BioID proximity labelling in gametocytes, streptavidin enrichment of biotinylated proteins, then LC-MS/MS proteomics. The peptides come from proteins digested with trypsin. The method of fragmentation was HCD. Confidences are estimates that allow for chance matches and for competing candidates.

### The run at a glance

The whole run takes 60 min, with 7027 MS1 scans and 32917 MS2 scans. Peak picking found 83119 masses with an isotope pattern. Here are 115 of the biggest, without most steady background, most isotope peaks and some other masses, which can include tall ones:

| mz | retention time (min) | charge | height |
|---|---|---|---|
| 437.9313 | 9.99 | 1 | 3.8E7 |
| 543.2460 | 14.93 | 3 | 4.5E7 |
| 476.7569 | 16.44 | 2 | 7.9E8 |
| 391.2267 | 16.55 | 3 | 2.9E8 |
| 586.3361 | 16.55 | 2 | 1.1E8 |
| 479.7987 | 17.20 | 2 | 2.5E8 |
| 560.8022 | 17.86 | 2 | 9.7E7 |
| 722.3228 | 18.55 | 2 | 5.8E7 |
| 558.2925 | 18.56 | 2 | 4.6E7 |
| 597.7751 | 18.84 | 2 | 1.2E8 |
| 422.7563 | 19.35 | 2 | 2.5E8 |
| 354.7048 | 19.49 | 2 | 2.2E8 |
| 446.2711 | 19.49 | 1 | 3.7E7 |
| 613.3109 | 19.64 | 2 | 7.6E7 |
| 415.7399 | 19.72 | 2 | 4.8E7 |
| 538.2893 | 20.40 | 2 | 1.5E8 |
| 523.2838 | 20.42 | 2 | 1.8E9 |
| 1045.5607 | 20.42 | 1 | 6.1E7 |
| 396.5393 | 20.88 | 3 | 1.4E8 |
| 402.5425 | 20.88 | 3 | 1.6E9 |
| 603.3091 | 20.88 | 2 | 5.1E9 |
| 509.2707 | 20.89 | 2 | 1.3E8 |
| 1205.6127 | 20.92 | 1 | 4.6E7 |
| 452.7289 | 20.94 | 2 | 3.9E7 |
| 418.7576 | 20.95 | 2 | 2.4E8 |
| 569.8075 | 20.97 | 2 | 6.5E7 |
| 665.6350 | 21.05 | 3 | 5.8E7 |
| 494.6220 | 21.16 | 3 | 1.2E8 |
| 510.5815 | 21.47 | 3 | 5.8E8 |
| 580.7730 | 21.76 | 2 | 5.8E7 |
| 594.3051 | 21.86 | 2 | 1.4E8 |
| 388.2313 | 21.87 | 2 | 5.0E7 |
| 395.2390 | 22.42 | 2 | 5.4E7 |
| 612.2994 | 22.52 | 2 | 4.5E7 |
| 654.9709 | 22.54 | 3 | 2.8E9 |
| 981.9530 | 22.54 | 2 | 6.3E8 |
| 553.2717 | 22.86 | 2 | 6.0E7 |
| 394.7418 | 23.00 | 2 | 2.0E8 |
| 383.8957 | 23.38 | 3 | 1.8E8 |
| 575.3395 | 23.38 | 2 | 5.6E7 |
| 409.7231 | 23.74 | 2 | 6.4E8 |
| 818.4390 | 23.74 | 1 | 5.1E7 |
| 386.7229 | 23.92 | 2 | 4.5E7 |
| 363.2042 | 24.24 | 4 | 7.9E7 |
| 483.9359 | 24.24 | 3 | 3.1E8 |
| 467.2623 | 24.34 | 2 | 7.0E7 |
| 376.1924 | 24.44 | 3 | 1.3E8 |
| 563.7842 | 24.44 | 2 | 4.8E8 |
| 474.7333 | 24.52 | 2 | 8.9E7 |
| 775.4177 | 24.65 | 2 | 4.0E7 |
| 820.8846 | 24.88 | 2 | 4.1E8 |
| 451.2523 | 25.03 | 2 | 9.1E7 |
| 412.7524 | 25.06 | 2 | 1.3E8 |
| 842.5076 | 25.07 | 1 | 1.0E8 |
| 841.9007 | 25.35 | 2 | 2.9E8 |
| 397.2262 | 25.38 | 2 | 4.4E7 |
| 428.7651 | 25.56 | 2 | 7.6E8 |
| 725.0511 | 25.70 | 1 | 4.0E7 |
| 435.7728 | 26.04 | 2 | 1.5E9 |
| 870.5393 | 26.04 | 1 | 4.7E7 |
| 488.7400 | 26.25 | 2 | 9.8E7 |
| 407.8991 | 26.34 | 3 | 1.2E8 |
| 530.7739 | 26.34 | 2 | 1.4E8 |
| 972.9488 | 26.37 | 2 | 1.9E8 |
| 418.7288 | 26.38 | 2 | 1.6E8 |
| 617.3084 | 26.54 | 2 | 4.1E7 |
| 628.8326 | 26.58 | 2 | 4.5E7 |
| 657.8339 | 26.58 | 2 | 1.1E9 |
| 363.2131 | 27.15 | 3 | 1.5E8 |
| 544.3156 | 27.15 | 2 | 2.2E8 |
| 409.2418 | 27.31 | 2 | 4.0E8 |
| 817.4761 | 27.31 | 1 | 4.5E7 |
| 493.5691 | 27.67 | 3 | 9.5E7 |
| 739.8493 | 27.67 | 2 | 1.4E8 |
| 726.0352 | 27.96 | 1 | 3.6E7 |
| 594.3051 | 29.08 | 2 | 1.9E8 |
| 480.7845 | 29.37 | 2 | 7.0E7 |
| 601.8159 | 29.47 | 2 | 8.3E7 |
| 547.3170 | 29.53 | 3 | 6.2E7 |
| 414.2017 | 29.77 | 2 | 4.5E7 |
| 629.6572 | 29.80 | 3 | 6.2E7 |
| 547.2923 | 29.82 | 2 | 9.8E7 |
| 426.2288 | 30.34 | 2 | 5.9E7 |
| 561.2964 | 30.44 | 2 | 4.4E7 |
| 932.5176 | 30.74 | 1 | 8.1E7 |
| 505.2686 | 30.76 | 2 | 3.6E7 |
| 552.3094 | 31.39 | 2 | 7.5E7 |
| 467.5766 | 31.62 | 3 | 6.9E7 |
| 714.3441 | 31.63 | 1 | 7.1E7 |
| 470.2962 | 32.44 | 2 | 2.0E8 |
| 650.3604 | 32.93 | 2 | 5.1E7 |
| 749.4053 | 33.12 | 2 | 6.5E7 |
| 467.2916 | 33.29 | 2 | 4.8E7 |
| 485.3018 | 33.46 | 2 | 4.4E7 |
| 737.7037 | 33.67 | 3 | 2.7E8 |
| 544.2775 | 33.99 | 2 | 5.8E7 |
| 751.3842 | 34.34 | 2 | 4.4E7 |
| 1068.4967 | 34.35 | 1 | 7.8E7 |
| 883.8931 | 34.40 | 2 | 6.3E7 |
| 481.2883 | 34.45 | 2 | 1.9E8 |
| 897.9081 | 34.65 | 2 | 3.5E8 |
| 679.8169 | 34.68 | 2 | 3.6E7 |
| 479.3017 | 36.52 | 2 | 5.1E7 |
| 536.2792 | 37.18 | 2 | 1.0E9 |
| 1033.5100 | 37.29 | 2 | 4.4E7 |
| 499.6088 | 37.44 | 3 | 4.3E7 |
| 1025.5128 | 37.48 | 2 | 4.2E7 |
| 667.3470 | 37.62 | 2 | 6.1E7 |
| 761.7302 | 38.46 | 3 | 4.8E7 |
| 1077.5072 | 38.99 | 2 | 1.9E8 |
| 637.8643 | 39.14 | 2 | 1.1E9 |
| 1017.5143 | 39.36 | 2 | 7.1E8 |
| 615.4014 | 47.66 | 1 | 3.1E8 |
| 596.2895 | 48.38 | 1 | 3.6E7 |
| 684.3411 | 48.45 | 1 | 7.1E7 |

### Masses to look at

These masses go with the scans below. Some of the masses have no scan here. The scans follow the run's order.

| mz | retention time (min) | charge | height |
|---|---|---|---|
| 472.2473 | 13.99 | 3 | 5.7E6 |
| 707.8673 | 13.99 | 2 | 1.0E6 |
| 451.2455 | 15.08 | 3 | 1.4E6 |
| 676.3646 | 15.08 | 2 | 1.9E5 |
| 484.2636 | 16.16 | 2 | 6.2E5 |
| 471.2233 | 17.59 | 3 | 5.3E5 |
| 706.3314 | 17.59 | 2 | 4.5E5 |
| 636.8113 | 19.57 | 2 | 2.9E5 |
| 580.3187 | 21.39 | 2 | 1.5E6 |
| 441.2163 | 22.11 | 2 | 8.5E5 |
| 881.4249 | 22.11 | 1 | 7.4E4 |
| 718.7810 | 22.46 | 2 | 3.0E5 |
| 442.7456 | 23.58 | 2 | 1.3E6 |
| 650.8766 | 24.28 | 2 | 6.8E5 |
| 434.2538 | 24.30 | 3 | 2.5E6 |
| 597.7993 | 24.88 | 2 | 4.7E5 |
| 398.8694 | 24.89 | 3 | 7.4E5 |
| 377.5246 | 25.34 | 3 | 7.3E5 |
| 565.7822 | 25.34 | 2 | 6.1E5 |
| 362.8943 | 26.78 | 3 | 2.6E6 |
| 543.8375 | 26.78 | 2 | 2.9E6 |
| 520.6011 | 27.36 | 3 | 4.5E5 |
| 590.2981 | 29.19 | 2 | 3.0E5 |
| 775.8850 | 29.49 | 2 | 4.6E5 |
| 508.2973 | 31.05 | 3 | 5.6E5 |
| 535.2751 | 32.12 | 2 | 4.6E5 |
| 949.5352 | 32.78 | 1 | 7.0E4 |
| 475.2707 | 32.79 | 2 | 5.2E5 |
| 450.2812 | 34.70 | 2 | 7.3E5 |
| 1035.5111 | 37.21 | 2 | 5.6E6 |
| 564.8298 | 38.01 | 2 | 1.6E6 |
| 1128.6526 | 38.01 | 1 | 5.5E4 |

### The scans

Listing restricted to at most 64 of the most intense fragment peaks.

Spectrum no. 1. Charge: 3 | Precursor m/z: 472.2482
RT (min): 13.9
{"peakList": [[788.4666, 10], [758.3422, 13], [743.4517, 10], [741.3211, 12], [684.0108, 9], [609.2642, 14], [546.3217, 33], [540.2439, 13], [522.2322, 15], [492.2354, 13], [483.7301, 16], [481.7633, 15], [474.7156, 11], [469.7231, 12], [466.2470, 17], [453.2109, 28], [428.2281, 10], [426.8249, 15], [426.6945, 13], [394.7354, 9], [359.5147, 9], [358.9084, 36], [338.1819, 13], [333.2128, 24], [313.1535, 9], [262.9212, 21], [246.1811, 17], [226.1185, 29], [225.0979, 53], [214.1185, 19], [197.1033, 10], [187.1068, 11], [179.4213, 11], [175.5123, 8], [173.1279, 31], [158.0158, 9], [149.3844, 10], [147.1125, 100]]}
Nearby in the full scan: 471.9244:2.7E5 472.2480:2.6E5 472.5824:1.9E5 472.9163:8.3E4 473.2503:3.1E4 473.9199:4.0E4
Labelled peaks: y1 = 147.11, y2 = 246.18, y3 = 333.21, y5 = 546.32, y7 = 788.47, y7^2 = 394.74, y9^2 = 481.76, b2 = 225.10, b3 = 338.18, b4 = 453.21, b5 = 540.24, b7 = 741.32, b9^2 = 492.24, b5-H2O = 522.23, b6-H2O = 609.26, b8-NH3^2 = 426.69, a2 = 197.10, precursor-H2O^3 = 466.25, int(VS) = 187.11, int(NV) = 214.12
Possible identities:
  HSLDSSNKNVSVK	confident

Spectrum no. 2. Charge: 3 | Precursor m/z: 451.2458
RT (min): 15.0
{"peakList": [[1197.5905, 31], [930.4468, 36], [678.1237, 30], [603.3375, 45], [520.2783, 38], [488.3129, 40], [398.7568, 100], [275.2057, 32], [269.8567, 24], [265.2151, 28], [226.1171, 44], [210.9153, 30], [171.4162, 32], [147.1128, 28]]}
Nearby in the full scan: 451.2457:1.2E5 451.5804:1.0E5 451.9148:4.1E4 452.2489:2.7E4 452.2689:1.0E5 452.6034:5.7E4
Labelled peaks: y1 = 147.11, y2 = 275.21, y4 = 488.31, y5 = 603.34, b4 = 520.28, y8-NH3 = 930.45
Possible identities:
  KYIDTQDVNKK	confident

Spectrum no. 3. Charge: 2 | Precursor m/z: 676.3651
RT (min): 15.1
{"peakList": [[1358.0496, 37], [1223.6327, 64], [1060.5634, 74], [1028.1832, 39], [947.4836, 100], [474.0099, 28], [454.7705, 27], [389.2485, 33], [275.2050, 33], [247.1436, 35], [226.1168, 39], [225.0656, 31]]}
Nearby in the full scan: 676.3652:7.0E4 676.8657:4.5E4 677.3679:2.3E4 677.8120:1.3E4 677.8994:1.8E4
Labelled peaks: y2 = 275.21, y3 = 389.25, y8 = 947.48, y9 = 1060.56, y10 = 1223.63
Possible identities:
  KYIDTQDVNKK	confident

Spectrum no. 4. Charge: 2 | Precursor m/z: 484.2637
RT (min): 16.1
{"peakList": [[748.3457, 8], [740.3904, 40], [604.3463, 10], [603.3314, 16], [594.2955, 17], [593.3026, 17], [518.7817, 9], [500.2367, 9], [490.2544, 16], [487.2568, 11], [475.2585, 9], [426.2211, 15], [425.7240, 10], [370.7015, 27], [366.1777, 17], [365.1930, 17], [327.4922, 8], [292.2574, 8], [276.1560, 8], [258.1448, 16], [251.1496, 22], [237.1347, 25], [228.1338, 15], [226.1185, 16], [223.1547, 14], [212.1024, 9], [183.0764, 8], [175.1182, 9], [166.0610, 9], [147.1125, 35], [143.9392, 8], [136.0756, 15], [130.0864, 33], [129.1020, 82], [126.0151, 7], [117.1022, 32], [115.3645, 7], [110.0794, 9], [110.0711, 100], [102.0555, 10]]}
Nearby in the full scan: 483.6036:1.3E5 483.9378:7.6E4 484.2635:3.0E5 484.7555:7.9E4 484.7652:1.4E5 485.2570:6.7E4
Labelled peaks: y1 = 147.11, y2 = 276.16, y4 = 490.25, y5 = 603.33, y6 = 740.39, y6^2 = 370.70, b2 = 228.13, b3 = 365.19, b5 = 593.30, y1-H2O = 129.10, y1-NH3 = 130.09, y2-H2O = 258.14, y7-H2O^2 = 425.72, y7-NH3^2 = 426.22, precursor-H2O^2 = 475.26, int(HL-CO) = 223.15, int(HL) = 251.15, int(HLD) = 366.18, imm E = 102.06, imm H = 110.07
Possible identities:
  VQHLDVEK	confident

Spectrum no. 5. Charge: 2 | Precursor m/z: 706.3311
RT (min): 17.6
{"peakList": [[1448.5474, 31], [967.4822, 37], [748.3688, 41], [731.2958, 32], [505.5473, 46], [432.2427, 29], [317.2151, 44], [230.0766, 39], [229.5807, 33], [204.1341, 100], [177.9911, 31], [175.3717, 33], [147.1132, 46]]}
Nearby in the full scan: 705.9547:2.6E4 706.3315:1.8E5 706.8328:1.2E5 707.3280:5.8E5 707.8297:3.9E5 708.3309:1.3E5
Labelled peaks: y1 = 147.11, y2 = 204.13, y3 = 317.22, y4 = 432.24, y9 = 967.48, b2 = 230.08
Possible identities:
  NDNTGNNHLDIGK	confident

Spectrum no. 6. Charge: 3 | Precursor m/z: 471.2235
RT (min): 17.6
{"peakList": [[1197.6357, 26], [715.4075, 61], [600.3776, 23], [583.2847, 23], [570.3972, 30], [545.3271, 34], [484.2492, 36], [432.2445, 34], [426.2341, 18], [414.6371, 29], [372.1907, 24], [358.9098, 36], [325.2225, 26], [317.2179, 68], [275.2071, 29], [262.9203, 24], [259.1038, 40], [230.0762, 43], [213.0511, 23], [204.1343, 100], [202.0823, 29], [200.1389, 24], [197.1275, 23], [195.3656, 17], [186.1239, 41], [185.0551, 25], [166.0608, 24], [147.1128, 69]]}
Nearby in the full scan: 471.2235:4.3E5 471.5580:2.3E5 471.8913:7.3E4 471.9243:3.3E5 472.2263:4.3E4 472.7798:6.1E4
Same neutral mass as scan 5, in a different charge state and at about the same time. Recurring here: that scan's b2, y1, y2, y3 and y4.
Labelled peaks: y1 = 147.11, y2 = 204.13, y3 = 317.22, y4 = 432.24, y5 = 545.33, y9^2 = 484.25, b2 = 230.08, y2-H2O = 186.12, y11-NH3^2 = 583.28, b2-NH3 = 213.05, a2 = 202.08
Possible identities:
  NDNTGNNHLDIGK	confident

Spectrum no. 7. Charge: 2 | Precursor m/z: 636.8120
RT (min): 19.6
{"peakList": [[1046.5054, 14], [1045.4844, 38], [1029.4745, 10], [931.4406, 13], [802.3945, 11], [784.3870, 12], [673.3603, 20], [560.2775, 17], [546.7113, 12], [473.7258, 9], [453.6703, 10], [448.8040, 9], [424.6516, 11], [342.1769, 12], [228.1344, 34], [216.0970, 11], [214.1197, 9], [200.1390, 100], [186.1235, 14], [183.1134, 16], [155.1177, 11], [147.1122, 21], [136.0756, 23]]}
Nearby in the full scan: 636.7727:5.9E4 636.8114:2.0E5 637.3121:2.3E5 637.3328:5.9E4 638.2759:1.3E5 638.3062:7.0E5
Labelled peaks: y1 = 147.11, y5 = 560.28, y6 = 673.36, y7 = 802.39, y8 = 931.44, y9 = 1045.48, b2 = 228.13, b3 = 342.18, y7-H2O = 784.39, a2 = 200.14
Possible identities:
  NLNEELNNANK	confident

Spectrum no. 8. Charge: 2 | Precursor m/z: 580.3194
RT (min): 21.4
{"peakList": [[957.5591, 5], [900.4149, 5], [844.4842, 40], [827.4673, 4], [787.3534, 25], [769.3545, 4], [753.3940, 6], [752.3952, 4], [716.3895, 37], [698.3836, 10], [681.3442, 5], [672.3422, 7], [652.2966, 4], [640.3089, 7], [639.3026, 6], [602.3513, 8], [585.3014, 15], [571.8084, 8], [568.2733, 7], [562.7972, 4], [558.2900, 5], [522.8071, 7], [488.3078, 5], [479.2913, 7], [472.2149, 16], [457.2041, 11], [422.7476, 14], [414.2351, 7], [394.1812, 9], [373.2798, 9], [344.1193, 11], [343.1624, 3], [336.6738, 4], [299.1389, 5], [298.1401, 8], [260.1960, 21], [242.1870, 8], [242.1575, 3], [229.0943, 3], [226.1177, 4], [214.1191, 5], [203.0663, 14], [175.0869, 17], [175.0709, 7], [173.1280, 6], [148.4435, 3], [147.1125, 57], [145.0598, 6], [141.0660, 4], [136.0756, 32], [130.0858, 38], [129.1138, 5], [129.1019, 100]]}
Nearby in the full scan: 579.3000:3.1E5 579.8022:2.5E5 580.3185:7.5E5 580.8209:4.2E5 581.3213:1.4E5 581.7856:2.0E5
Labelled peaks: y1 = 147.11, y2 = 260.20, y3 = 373.28, y4 = 488.31, y5 = 602.35, y6 = 716.39, y7 = 844.48, y7^2 = 422.75, y8 = 957.56, y8^2 = 479.29, y9^2 = 522.81, b2 = 203.07, b5 = 558.29, b6 = 672.34, b6^2 = 336.67, b7 = 787.35, b7^2 = 394.18, y1-H2O = 129.10, y1-NH3 = 130.09, y2-H2O = 242.19, y6-H2O = 698.38, y7-NH3 = 827.47, y7-NH3^2 = 414.24, b3-H2O = 298.14, b7-H2O = 769.35, a2 = 175.07, precursor-NH3^2 = 571.81, int(NN) = 229.09, int(NDL) = 343.16, int(NND) = 344.12, int(NNDL) = 457.20, int(KNND) = 472.21
Possible identities:
  DSIKNNDLLK	confident

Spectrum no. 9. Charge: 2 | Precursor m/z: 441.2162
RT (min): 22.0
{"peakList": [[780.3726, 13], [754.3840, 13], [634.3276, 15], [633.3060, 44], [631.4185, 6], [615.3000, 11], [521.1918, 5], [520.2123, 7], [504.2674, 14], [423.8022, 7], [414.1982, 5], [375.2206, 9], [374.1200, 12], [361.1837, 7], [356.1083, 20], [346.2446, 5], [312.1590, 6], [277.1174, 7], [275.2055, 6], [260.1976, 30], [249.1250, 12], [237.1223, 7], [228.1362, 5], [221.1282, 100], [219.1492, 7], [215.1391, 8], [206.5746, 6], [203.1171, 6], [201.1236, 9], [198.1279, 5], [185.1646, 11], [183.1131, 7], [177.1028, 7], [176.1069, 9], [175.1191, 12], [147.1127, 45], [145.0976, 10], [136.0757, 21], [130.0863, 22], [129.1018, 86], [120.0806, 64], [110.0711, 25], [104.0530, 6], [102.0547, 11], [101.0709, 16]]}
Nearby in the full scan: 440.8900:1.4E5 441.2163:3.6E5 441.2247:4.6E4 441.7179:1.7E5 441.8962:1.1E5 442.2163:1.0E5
Labelled peaks: y1 = 147.11, y2 = 260.20, y3 = 375.22, y4 = 504.27, y5 = 633.31, y6 = 780.37, b2 = 249.13, y1-H2O = 129.10, y1-NH3 = 130.09, y5-H2O = 615.30, a2 = 221.13, int(FE) = 277.12, int(EED-H2O) = 356.11, int(EED) = 374.12, imm E = 102.05, imm F = 120.08
Possible identities:
  TFEEDLK	confident

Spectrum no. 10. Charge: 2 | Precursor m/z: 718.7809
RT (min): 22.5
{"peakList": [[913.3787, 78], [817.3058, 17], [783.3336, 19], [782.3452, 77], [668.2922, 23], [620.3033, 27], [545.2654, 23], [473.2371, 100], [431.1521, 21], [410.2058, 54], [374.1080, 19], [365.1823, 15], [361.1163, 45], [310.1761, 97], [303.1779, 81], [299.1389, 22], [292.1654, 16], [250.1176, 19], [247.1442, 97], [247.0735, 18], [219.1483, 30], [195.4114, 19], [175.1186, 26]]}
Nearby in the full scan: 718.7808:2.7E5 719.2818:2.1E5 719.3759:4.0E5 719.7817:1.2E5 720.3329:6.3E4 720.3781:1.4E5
Labelled peaks: y1 = 175.12, y2 = 303.18, y5 = 668.29, y6 = 782.35, y7 = 913.38, b2 = 247.07, b3 = 361.12
Possible identities:
  MDNYMNYSDQR	confident

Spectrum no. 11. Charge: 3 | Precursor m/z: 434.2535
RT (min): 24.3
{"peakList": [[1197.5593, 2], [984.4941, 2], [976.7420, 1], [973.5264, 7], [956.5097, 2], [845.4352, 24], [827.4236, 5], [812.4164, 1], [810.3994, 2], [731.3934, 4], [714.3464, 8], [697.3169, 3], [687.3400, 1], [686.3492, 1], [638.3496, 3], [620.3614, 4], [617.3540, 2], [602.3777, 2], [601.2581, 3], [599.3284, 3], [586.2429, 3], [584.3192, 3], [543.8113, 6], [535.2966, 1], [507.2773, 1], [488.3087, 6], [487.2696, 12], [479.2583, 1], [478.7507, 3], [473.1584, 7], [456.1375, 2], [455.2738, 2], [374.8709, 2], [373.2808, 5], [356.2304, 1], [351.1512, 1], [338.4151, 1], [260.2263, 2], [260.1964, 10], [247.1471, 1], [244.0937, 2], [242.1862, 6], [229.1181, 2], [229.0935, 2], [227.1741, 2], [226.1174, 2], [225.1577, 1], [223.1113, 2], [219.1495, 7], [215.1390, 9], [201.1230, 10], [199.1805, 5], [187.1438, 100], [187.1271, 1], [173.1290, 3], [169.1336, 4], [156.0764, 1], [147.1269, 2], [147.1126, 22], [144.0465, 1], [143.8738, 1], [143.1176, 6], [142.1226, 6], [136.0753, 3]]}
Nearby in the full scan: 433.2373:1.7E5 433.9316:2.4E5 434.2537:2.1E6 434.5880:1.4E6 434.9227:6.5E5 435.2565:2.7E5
Labelled peaks: y1 = 147.11, y2 = 260.20, y3 = 373.28, y3^2 = 187.14, y4 = 488.31, y5 = 617.35, y6 = 731.39, y7 = 845.44, y8 = 973.53, y8^2 = 487.27, y9^2 = 543.81, b2 = 215.14, y2-H2O = 242.19, y7-H2O = 827.42, y8-NH3 = 956.51, y8-NH3^2 = 478.75, y9-NH3^2 = 535.30, int(II-CO) = 199.18, int(DI-CO) = 201.12, int(II) = 227.17, int(NN) = 229.09, int(DI) = 229.12, int(NE) = 244.09, int(IKN) = 356.23
Possible identities:
  TIIKNNEDILK	confident

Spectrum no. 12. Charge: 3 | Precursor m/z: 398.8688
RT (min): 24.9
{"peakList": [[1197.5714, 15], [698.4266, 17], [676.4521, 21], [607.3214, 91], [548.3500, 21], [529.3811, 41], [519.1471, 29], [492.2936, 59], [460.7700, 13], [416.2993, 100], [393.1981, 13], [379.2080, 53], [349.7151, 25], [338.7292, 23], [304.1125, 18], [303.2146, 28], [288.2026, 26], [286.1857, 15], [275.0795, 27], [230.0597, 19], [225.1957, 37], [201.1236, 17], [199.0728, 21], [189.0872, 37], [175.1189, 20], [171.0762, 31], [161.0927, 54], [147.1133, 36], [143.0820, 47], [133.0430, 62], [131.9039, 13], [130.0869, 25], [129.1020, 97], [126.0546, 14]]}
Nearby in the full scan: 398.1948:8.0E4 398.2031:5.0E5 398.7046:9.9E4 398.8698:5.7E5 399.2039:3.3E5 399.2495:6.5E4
Labelled peaks: y1 = 147.11, y2 = 303.21, y3 = 416.30, y4 = 529.38, y5 = 676.45, y5^2 = 338.73, y7^2 = 460.77, b2 = 275.08, b4 = 519.15, y1-H2O = 129.10, y1-NH3 = 130.09, y2-NH3 = 286.19, a1 = 133.04, precursor-NH3^3 = 393.20
Possible identities:
  C(+57.02)NEDFLLRK	confident

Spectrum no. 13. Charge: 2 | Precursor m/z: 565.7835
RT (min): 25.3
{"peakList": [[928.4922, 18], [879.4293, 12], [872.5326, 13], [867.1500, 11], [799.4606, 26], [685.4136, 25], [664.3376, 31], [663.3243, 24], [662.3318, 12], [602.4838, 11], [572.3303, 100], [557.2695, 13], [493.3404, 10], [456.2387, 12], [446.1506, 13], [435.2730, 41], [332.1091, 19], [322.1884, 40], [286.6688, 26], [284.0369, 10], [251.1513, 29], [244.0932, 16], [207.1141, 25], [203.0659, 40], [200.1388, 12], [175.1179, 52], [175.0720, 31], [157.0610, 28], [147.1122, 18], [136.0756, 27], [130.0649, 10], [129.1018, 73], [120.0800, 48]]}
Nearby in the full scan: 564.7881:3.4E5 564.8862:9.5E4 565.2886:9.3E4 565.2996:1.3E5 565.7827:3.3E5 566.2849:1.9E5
Labelled peaks: y1 = 175.12, y2 = 322.19, y3 = 435.27, y4 = 572.33, y4^2 = 286.67, y5 = 685.41, y6 = 799.46, y7 = 928.49, b2 = 203.07, b3 = 332.11, b4 = 446.15, y7-NH3^2 = 456.24, a2 = 175.07, precursor-NH3^2 = 557.27, int(EN) = 244.09, int(IH) = 251.15, imm F = 120.08
Possible identities:
  SDENIHIFR	confident

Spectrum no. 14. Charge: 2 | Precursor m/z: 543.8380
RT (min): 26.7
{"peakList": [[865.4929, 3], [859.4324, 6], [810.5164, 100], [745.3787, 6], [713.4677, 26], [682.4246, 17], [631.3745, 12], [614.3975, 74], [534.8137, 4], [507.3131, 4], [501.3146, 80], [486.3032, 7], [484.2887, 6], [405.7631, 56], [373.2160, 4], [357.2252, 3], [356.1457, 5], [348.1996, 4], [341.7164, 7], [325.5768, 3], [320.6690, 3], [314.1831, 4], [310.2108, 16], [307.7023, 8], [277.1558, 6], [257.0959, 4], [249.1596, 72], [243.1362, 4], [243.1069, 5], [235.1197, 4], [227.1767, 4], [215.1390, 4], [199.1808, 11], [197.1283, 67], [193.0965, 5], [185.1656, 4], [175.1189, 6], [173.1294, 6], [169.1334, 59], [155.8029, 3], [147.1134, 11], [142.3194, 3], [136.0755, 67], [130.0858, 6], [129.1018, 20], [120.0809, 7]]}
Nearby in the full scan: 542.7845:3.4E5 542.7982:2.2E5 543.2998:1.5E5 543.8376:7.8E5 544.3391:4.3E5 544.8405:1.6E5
Labelled peaks: y1 = 147.11, y4 = 501.31, y5 = 614.40, y5^2 = 307.70, y6 = 713.47, y7 = 810.52, y7^2 = 405.76, b2 = 277.16, y1-H2O = 129.10, y1-NH3 = 130.09, y4-NH3 = 484.29, a2 = 249.16, int(PV-CO) = 169.13, int(PV) = 197.13, int(IPV) = 310.21, imm Y = 136.08
Possible identities:
  YIPVLPTRK	confident

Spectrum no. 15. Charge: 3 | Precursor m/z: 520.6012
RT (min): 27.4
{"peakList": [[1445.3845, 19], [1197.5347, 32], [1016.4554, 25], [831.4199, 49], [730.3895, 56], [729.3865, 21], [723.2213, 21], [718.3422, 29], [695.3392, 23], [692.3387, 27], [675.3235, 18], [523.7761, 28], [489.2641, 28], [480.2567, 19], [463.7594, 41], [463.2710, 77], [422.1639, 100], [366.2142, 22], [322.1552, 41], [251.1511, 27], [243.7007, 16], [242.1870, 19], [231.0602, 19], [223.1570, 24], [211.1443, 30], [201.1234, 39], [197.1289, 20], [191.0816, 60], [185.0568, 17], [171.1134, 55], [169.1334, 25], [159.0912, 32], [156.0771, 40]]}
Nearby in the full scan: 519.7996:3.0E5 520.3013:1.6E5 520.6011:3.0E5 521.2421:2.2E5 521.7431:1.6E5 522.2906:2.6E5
Labelled peaks: y4 = 489.26, y6 = 718.34, y7 = 831.42, y8^2 = 480.26, y9^2 = 523.78, y12^2 = 695.34, b2 = 171.11, b7 = 729.39
Possible identities:
  GLDDLSKLNDDQVK	fairly confident

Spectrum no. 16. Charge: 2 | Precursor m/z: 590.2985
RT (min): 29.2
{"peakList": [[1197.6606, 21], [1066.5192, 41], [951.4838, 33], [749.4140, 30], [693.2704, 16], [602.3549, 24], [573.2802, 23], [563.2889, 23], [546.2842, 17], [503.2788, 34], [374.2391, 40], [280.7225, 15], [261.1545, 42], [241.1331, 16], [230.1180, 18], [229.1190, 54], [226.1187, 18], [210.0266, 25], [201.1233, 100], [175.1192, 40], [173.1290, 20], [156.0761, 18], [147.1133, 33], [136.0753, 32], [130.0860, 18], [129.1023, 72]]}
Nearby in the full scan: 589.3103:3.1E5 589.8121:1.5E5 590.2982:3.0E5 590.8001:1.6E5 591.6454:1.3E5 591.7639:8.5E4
Labelled peaks: y1 = 147.11, y2 = 261.15, y3 = 374.24, y4 = 503.28, y5 = 602.35, y6 = 749.41, y8 = 951.48, y9 = 1066.52, b2 = 229.12, y1-H2O = 129.10, y1-NH3 = 130.09, a2 = 201.12
Possible identities:
  IDDSFVEINK	confident

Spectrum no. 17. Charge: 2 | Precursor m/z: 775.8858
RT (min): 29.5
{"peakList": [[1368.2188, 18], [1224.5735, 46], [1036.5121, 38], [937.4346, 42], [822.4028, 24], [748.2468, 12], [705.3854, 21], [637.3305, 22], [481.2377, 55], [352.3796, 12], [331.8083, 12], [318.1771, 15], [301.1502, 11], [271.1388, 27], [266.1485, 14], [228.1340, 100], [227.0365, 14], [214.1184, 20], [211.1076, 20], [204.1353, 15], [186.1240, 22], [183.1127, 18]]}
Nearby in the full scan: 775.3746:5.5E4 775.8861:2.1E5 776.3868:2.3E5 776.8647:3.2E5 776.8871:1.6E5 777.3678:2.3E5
Labelled peaks: y2 = 204.14, y3 = 318.18, y4 = 481.24, y6 = 637.33, y8 = 822.40, y9 = 937.43, y10 = 1036.51, y12 = 1224.57, b2 = 228.13, y2-H2O = 186.12, y3-NH3 = 301.15, b2-NH3 = 211.11, int(NV) = 214.12, int(NVG) = 271.14
Possible identities:
  INVGMVDANGVYNGK	confident

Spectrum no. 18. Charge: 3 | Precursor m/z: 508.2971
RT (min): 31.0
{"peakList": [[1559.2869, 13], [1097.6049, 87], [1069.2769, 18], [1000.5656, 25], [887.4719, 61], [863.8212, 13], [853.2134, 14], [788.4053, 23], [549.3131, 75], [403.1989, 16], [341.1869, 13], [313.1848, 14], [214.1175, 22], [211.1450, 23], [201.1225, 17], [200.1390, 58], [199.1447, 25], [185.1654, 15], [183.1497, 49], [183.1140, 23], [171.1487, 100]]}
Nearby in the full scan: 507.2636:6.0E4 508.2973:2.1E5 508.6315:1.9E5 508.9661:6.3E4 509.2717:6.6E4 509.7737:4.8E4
Labelled peaks: y6 = 788.41, y7 = 887.47, y8 = 1000.57, y9 = 1097.60, y9^2 = 549.31, b2 = 199.14, b3 = 313.18, a2 = 171.15, int(LP-CO) = 183.15, int(LP) = 211.15, int(VN) = 214.12
Possible identities:
  VVNLPIVERPVC(+57.02)K	tentative
  VVNLPLVERPVC(+57.02)K	tentative

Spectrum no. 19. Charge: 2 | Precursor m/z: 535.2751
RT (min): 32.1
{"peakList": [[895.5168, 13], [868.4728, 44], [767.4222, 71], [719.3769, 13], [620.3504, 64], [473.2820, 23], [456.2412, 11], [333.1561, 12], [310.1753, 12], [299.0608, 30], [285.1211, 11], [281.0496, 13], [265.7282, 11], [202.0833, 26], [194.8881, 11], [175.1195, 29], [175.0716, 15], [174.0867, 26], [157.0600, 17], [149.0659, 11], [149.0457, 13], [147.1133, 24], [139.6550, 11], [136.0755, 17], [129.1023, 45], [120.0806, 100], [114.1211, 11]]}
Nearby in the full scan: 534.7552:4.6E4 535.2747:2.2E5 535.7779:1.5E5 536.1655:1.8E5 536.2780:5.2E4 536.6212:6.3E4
Labelled peaks: y1 = 175.12, y4 = 473.28, y5 = 620.35, y6 = 767.42, y7 = 868.47, b2 = 202.08, b3-H2O = 285.12, a2 = 174.09, int(FNA) = 333.16, imm F = 120.08
Possible identities:
  NSTFFNAIR	confident

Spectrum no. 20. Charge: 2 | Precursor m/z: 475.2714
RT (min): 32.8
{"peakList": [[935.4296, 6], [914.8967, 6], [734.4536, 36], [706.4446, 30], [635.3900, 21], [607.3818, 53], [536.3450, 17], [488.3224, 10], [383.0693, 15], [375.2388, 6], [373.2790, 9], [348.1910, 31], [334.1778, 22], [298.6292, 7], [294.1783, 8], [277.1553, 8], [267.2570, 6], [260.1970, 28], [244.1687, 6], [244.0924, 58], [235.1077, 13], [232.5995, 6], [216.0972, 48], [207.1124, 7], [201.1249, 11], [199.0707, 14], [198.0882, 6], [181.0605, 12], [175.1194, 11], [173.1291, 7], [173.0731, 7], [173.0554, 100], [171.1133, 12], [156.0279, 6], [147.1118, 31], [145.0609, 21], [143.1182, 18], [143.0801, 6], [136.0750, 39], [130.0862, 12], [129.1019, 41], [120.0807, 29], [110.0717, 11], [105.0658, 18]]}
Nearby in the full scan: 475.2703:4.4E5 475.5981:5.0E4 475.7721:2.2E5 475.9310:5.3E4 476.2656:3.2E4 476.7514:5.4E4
Labelled peaks: y1 = 147.11, y2 = 260.20, y3 = 373.28, y4 = 536.35, y5 = 607.38, y6 = 706.44, b2 = 173.06, b3 = 244.09, y1-H2O = 129.10, y1-NH3 = 130.09, a2 = 145.06, a3 = 216.10, int(AV-CO) = 143.12, int(AV) = 171.11, int(AY-CO) = 207.11, int(AY) = 235.11, int(YL) = 277.16, int(VAY) = 334.18, int(AYL) = 348.19, imm Y = 136.08
Possible identities:
  DGAVAYLLK	confident

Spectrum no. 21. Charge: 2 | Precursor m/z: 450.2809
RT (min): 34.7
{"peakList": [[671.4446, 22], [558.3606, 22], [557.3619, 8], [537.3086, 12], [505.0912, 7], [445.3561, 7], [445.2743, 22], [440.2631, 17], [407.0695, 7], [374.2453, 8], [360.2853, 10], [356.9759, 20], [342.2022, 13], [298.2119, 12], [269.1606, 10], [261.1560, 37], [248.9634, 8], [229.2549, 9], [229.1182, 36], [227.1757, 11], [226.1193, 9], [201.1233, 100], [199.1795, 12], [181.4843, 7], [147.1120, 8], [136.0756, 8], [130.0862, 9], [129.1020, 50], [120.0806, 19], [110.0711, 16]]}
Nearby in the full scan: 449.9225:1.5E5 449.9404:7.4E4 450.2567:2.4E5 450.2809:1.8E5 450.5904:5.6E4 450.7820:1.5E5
Labelled peaks: y1 = 147.11, y2 = 261.16, y4 = 445.27, y5 = 558.36, y6 = 671.44, b2 = 229.12, b3 = 342.20, y1-H2O = 129.10, y1-NH3 = 130.09, a2 = 201.12, int(LL-CO) = 199.18, int(LL) = 227.18, int(LLA) = 298.21
Possible identities:
  DLLLAINK	confident

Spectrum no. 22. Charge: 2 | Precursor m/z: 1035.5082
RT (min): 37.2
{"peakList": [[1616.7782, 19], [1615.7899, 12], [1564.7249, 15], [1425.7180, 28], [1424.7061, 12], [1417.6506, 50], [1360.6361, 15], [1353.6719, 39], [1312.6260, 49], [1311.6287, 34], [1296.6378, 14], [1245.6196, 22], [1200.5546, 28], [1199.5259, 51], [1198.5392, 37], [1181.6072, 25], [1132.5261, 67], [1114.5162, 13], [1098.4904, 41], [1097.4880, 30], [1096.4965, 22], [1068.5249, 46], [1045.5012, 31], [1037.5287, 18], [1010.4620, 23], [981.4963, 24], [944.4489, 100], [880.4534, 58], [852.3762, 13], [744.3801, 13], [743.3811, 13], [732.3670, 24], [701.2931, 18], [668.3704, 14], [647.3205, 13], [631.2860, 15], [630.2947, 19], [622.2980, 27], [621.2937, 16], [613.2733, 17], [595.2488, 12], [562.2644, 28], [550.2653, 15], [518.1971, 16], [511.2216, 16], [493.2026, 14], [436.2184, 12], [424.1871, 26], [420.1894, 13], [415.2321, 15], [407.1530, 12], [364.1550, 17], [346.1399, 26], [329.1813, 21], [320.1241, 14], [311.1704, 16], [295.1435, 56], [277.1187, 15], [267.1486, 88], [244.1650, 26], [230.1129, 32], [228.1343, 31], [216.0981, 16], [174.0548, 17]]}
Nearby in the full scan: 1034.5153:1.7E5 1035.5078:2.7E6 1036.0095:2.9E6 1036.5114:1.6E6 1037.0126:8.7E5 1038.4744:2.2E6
Labelled peaks: nothing assigned
Possible identities: unidentified

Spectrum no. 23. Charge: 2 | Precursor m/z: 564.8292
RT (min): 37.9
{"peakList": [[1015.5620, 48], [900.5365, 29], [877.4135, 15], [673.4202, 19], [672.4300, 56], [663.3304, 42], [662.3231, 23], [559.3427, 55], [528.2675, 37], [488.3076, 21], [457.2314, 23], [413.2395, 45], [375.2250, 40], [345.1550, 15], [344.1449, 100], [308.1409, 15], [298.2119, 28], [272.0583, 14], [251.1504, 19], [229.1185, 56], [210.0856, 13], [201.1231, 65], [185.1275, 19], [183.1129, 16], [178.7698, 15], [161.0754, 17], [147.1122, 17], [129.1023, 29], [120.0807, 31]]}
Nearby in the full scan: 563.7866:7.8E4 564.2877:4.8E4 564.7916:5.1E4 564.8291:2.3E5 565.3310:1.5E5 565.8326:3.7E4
Labelled peaks: y1 = 147.11, y3 = 375.23, y4 = 488.31, y5 = 559.34, y6 = 672.43, y8 = 900.54, y9 = 1015.56, b2 = 229.12, b3 = 344.14, b4 = 457.23, y1-H2O = 129.10, a2 = 201.12, int(IA) = 185.13, int(IIA) = 298.21, int(DIIA) = 413.24
Possible identities:
  IDDIIAIVEK	confident

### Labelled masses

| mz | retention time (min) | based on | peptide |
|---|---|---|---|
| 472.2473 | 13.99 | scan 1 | HSLDSSNKNVSVK |
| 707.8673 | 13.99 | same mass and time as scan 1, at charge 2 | HSLDSSNKNVSVK |
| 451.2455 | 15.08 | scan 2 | KYIDTQDVNKK |
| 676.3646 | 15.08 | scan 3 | KYIDTQDVNKK |
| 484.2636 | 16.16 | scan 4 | VQHLDVEK |
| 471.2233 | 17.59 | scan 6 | NDNTGNNHLDIGK |
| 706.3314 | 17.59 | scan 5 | NDNTGNNHLDIGK |
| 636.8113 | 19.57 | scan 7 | NLNEELNNANK |
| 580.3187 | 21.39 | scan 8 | DSIKNNDLLK |
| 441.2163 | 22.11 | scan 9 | TFEEDLK |
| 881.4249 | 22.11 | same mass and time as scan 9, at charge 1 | TFEEDLK |
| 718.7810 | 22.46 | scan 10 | MDNYMNYSDQR |
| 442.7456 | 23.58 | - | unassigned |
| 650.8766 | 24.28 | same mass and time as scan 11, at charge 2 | TIIKNNEDILK |
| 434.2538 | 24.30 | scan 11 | TIIKNNEDILK |
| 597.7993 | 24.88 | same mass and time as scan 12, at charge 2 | C(+57.02)NEDFLLRK |
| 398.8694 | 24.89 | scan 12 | C(+57.02)NEDFLLRK |
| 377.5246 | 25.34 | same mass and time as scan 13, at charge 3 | SDENIHIFR |
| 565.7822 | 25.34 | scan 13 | SDENIHIFR |
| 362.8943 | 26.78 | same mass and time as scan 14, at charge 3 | YIPVLPTRK |
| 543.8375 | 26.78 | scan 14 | YIPVLPTRK |
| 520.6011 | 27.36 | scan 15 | GLDDLSKLNDDQVK |
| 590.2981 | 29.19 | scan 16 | IDDSFVEINK |
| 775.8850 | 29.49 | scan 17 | INVGMVDANGVYNGK |
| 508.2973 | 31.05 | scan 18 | VVNLPIVERPVC(+57.02)K (I or L uncertain) |
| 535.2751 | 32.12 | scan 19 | NSTFFNAIR |
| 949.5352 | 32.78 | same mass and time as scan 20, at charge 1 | DGAVAYLLK |
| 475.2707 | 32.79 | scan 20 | DGAVAYLLK |
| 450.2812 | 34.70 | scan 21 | DLLLAINK |
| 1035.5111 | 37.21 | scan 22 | unassigned |
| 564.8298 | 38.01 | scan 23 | IDDIIAIVEK |
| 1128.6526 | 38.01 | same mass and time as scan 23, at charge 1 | IDDIIAIVEK |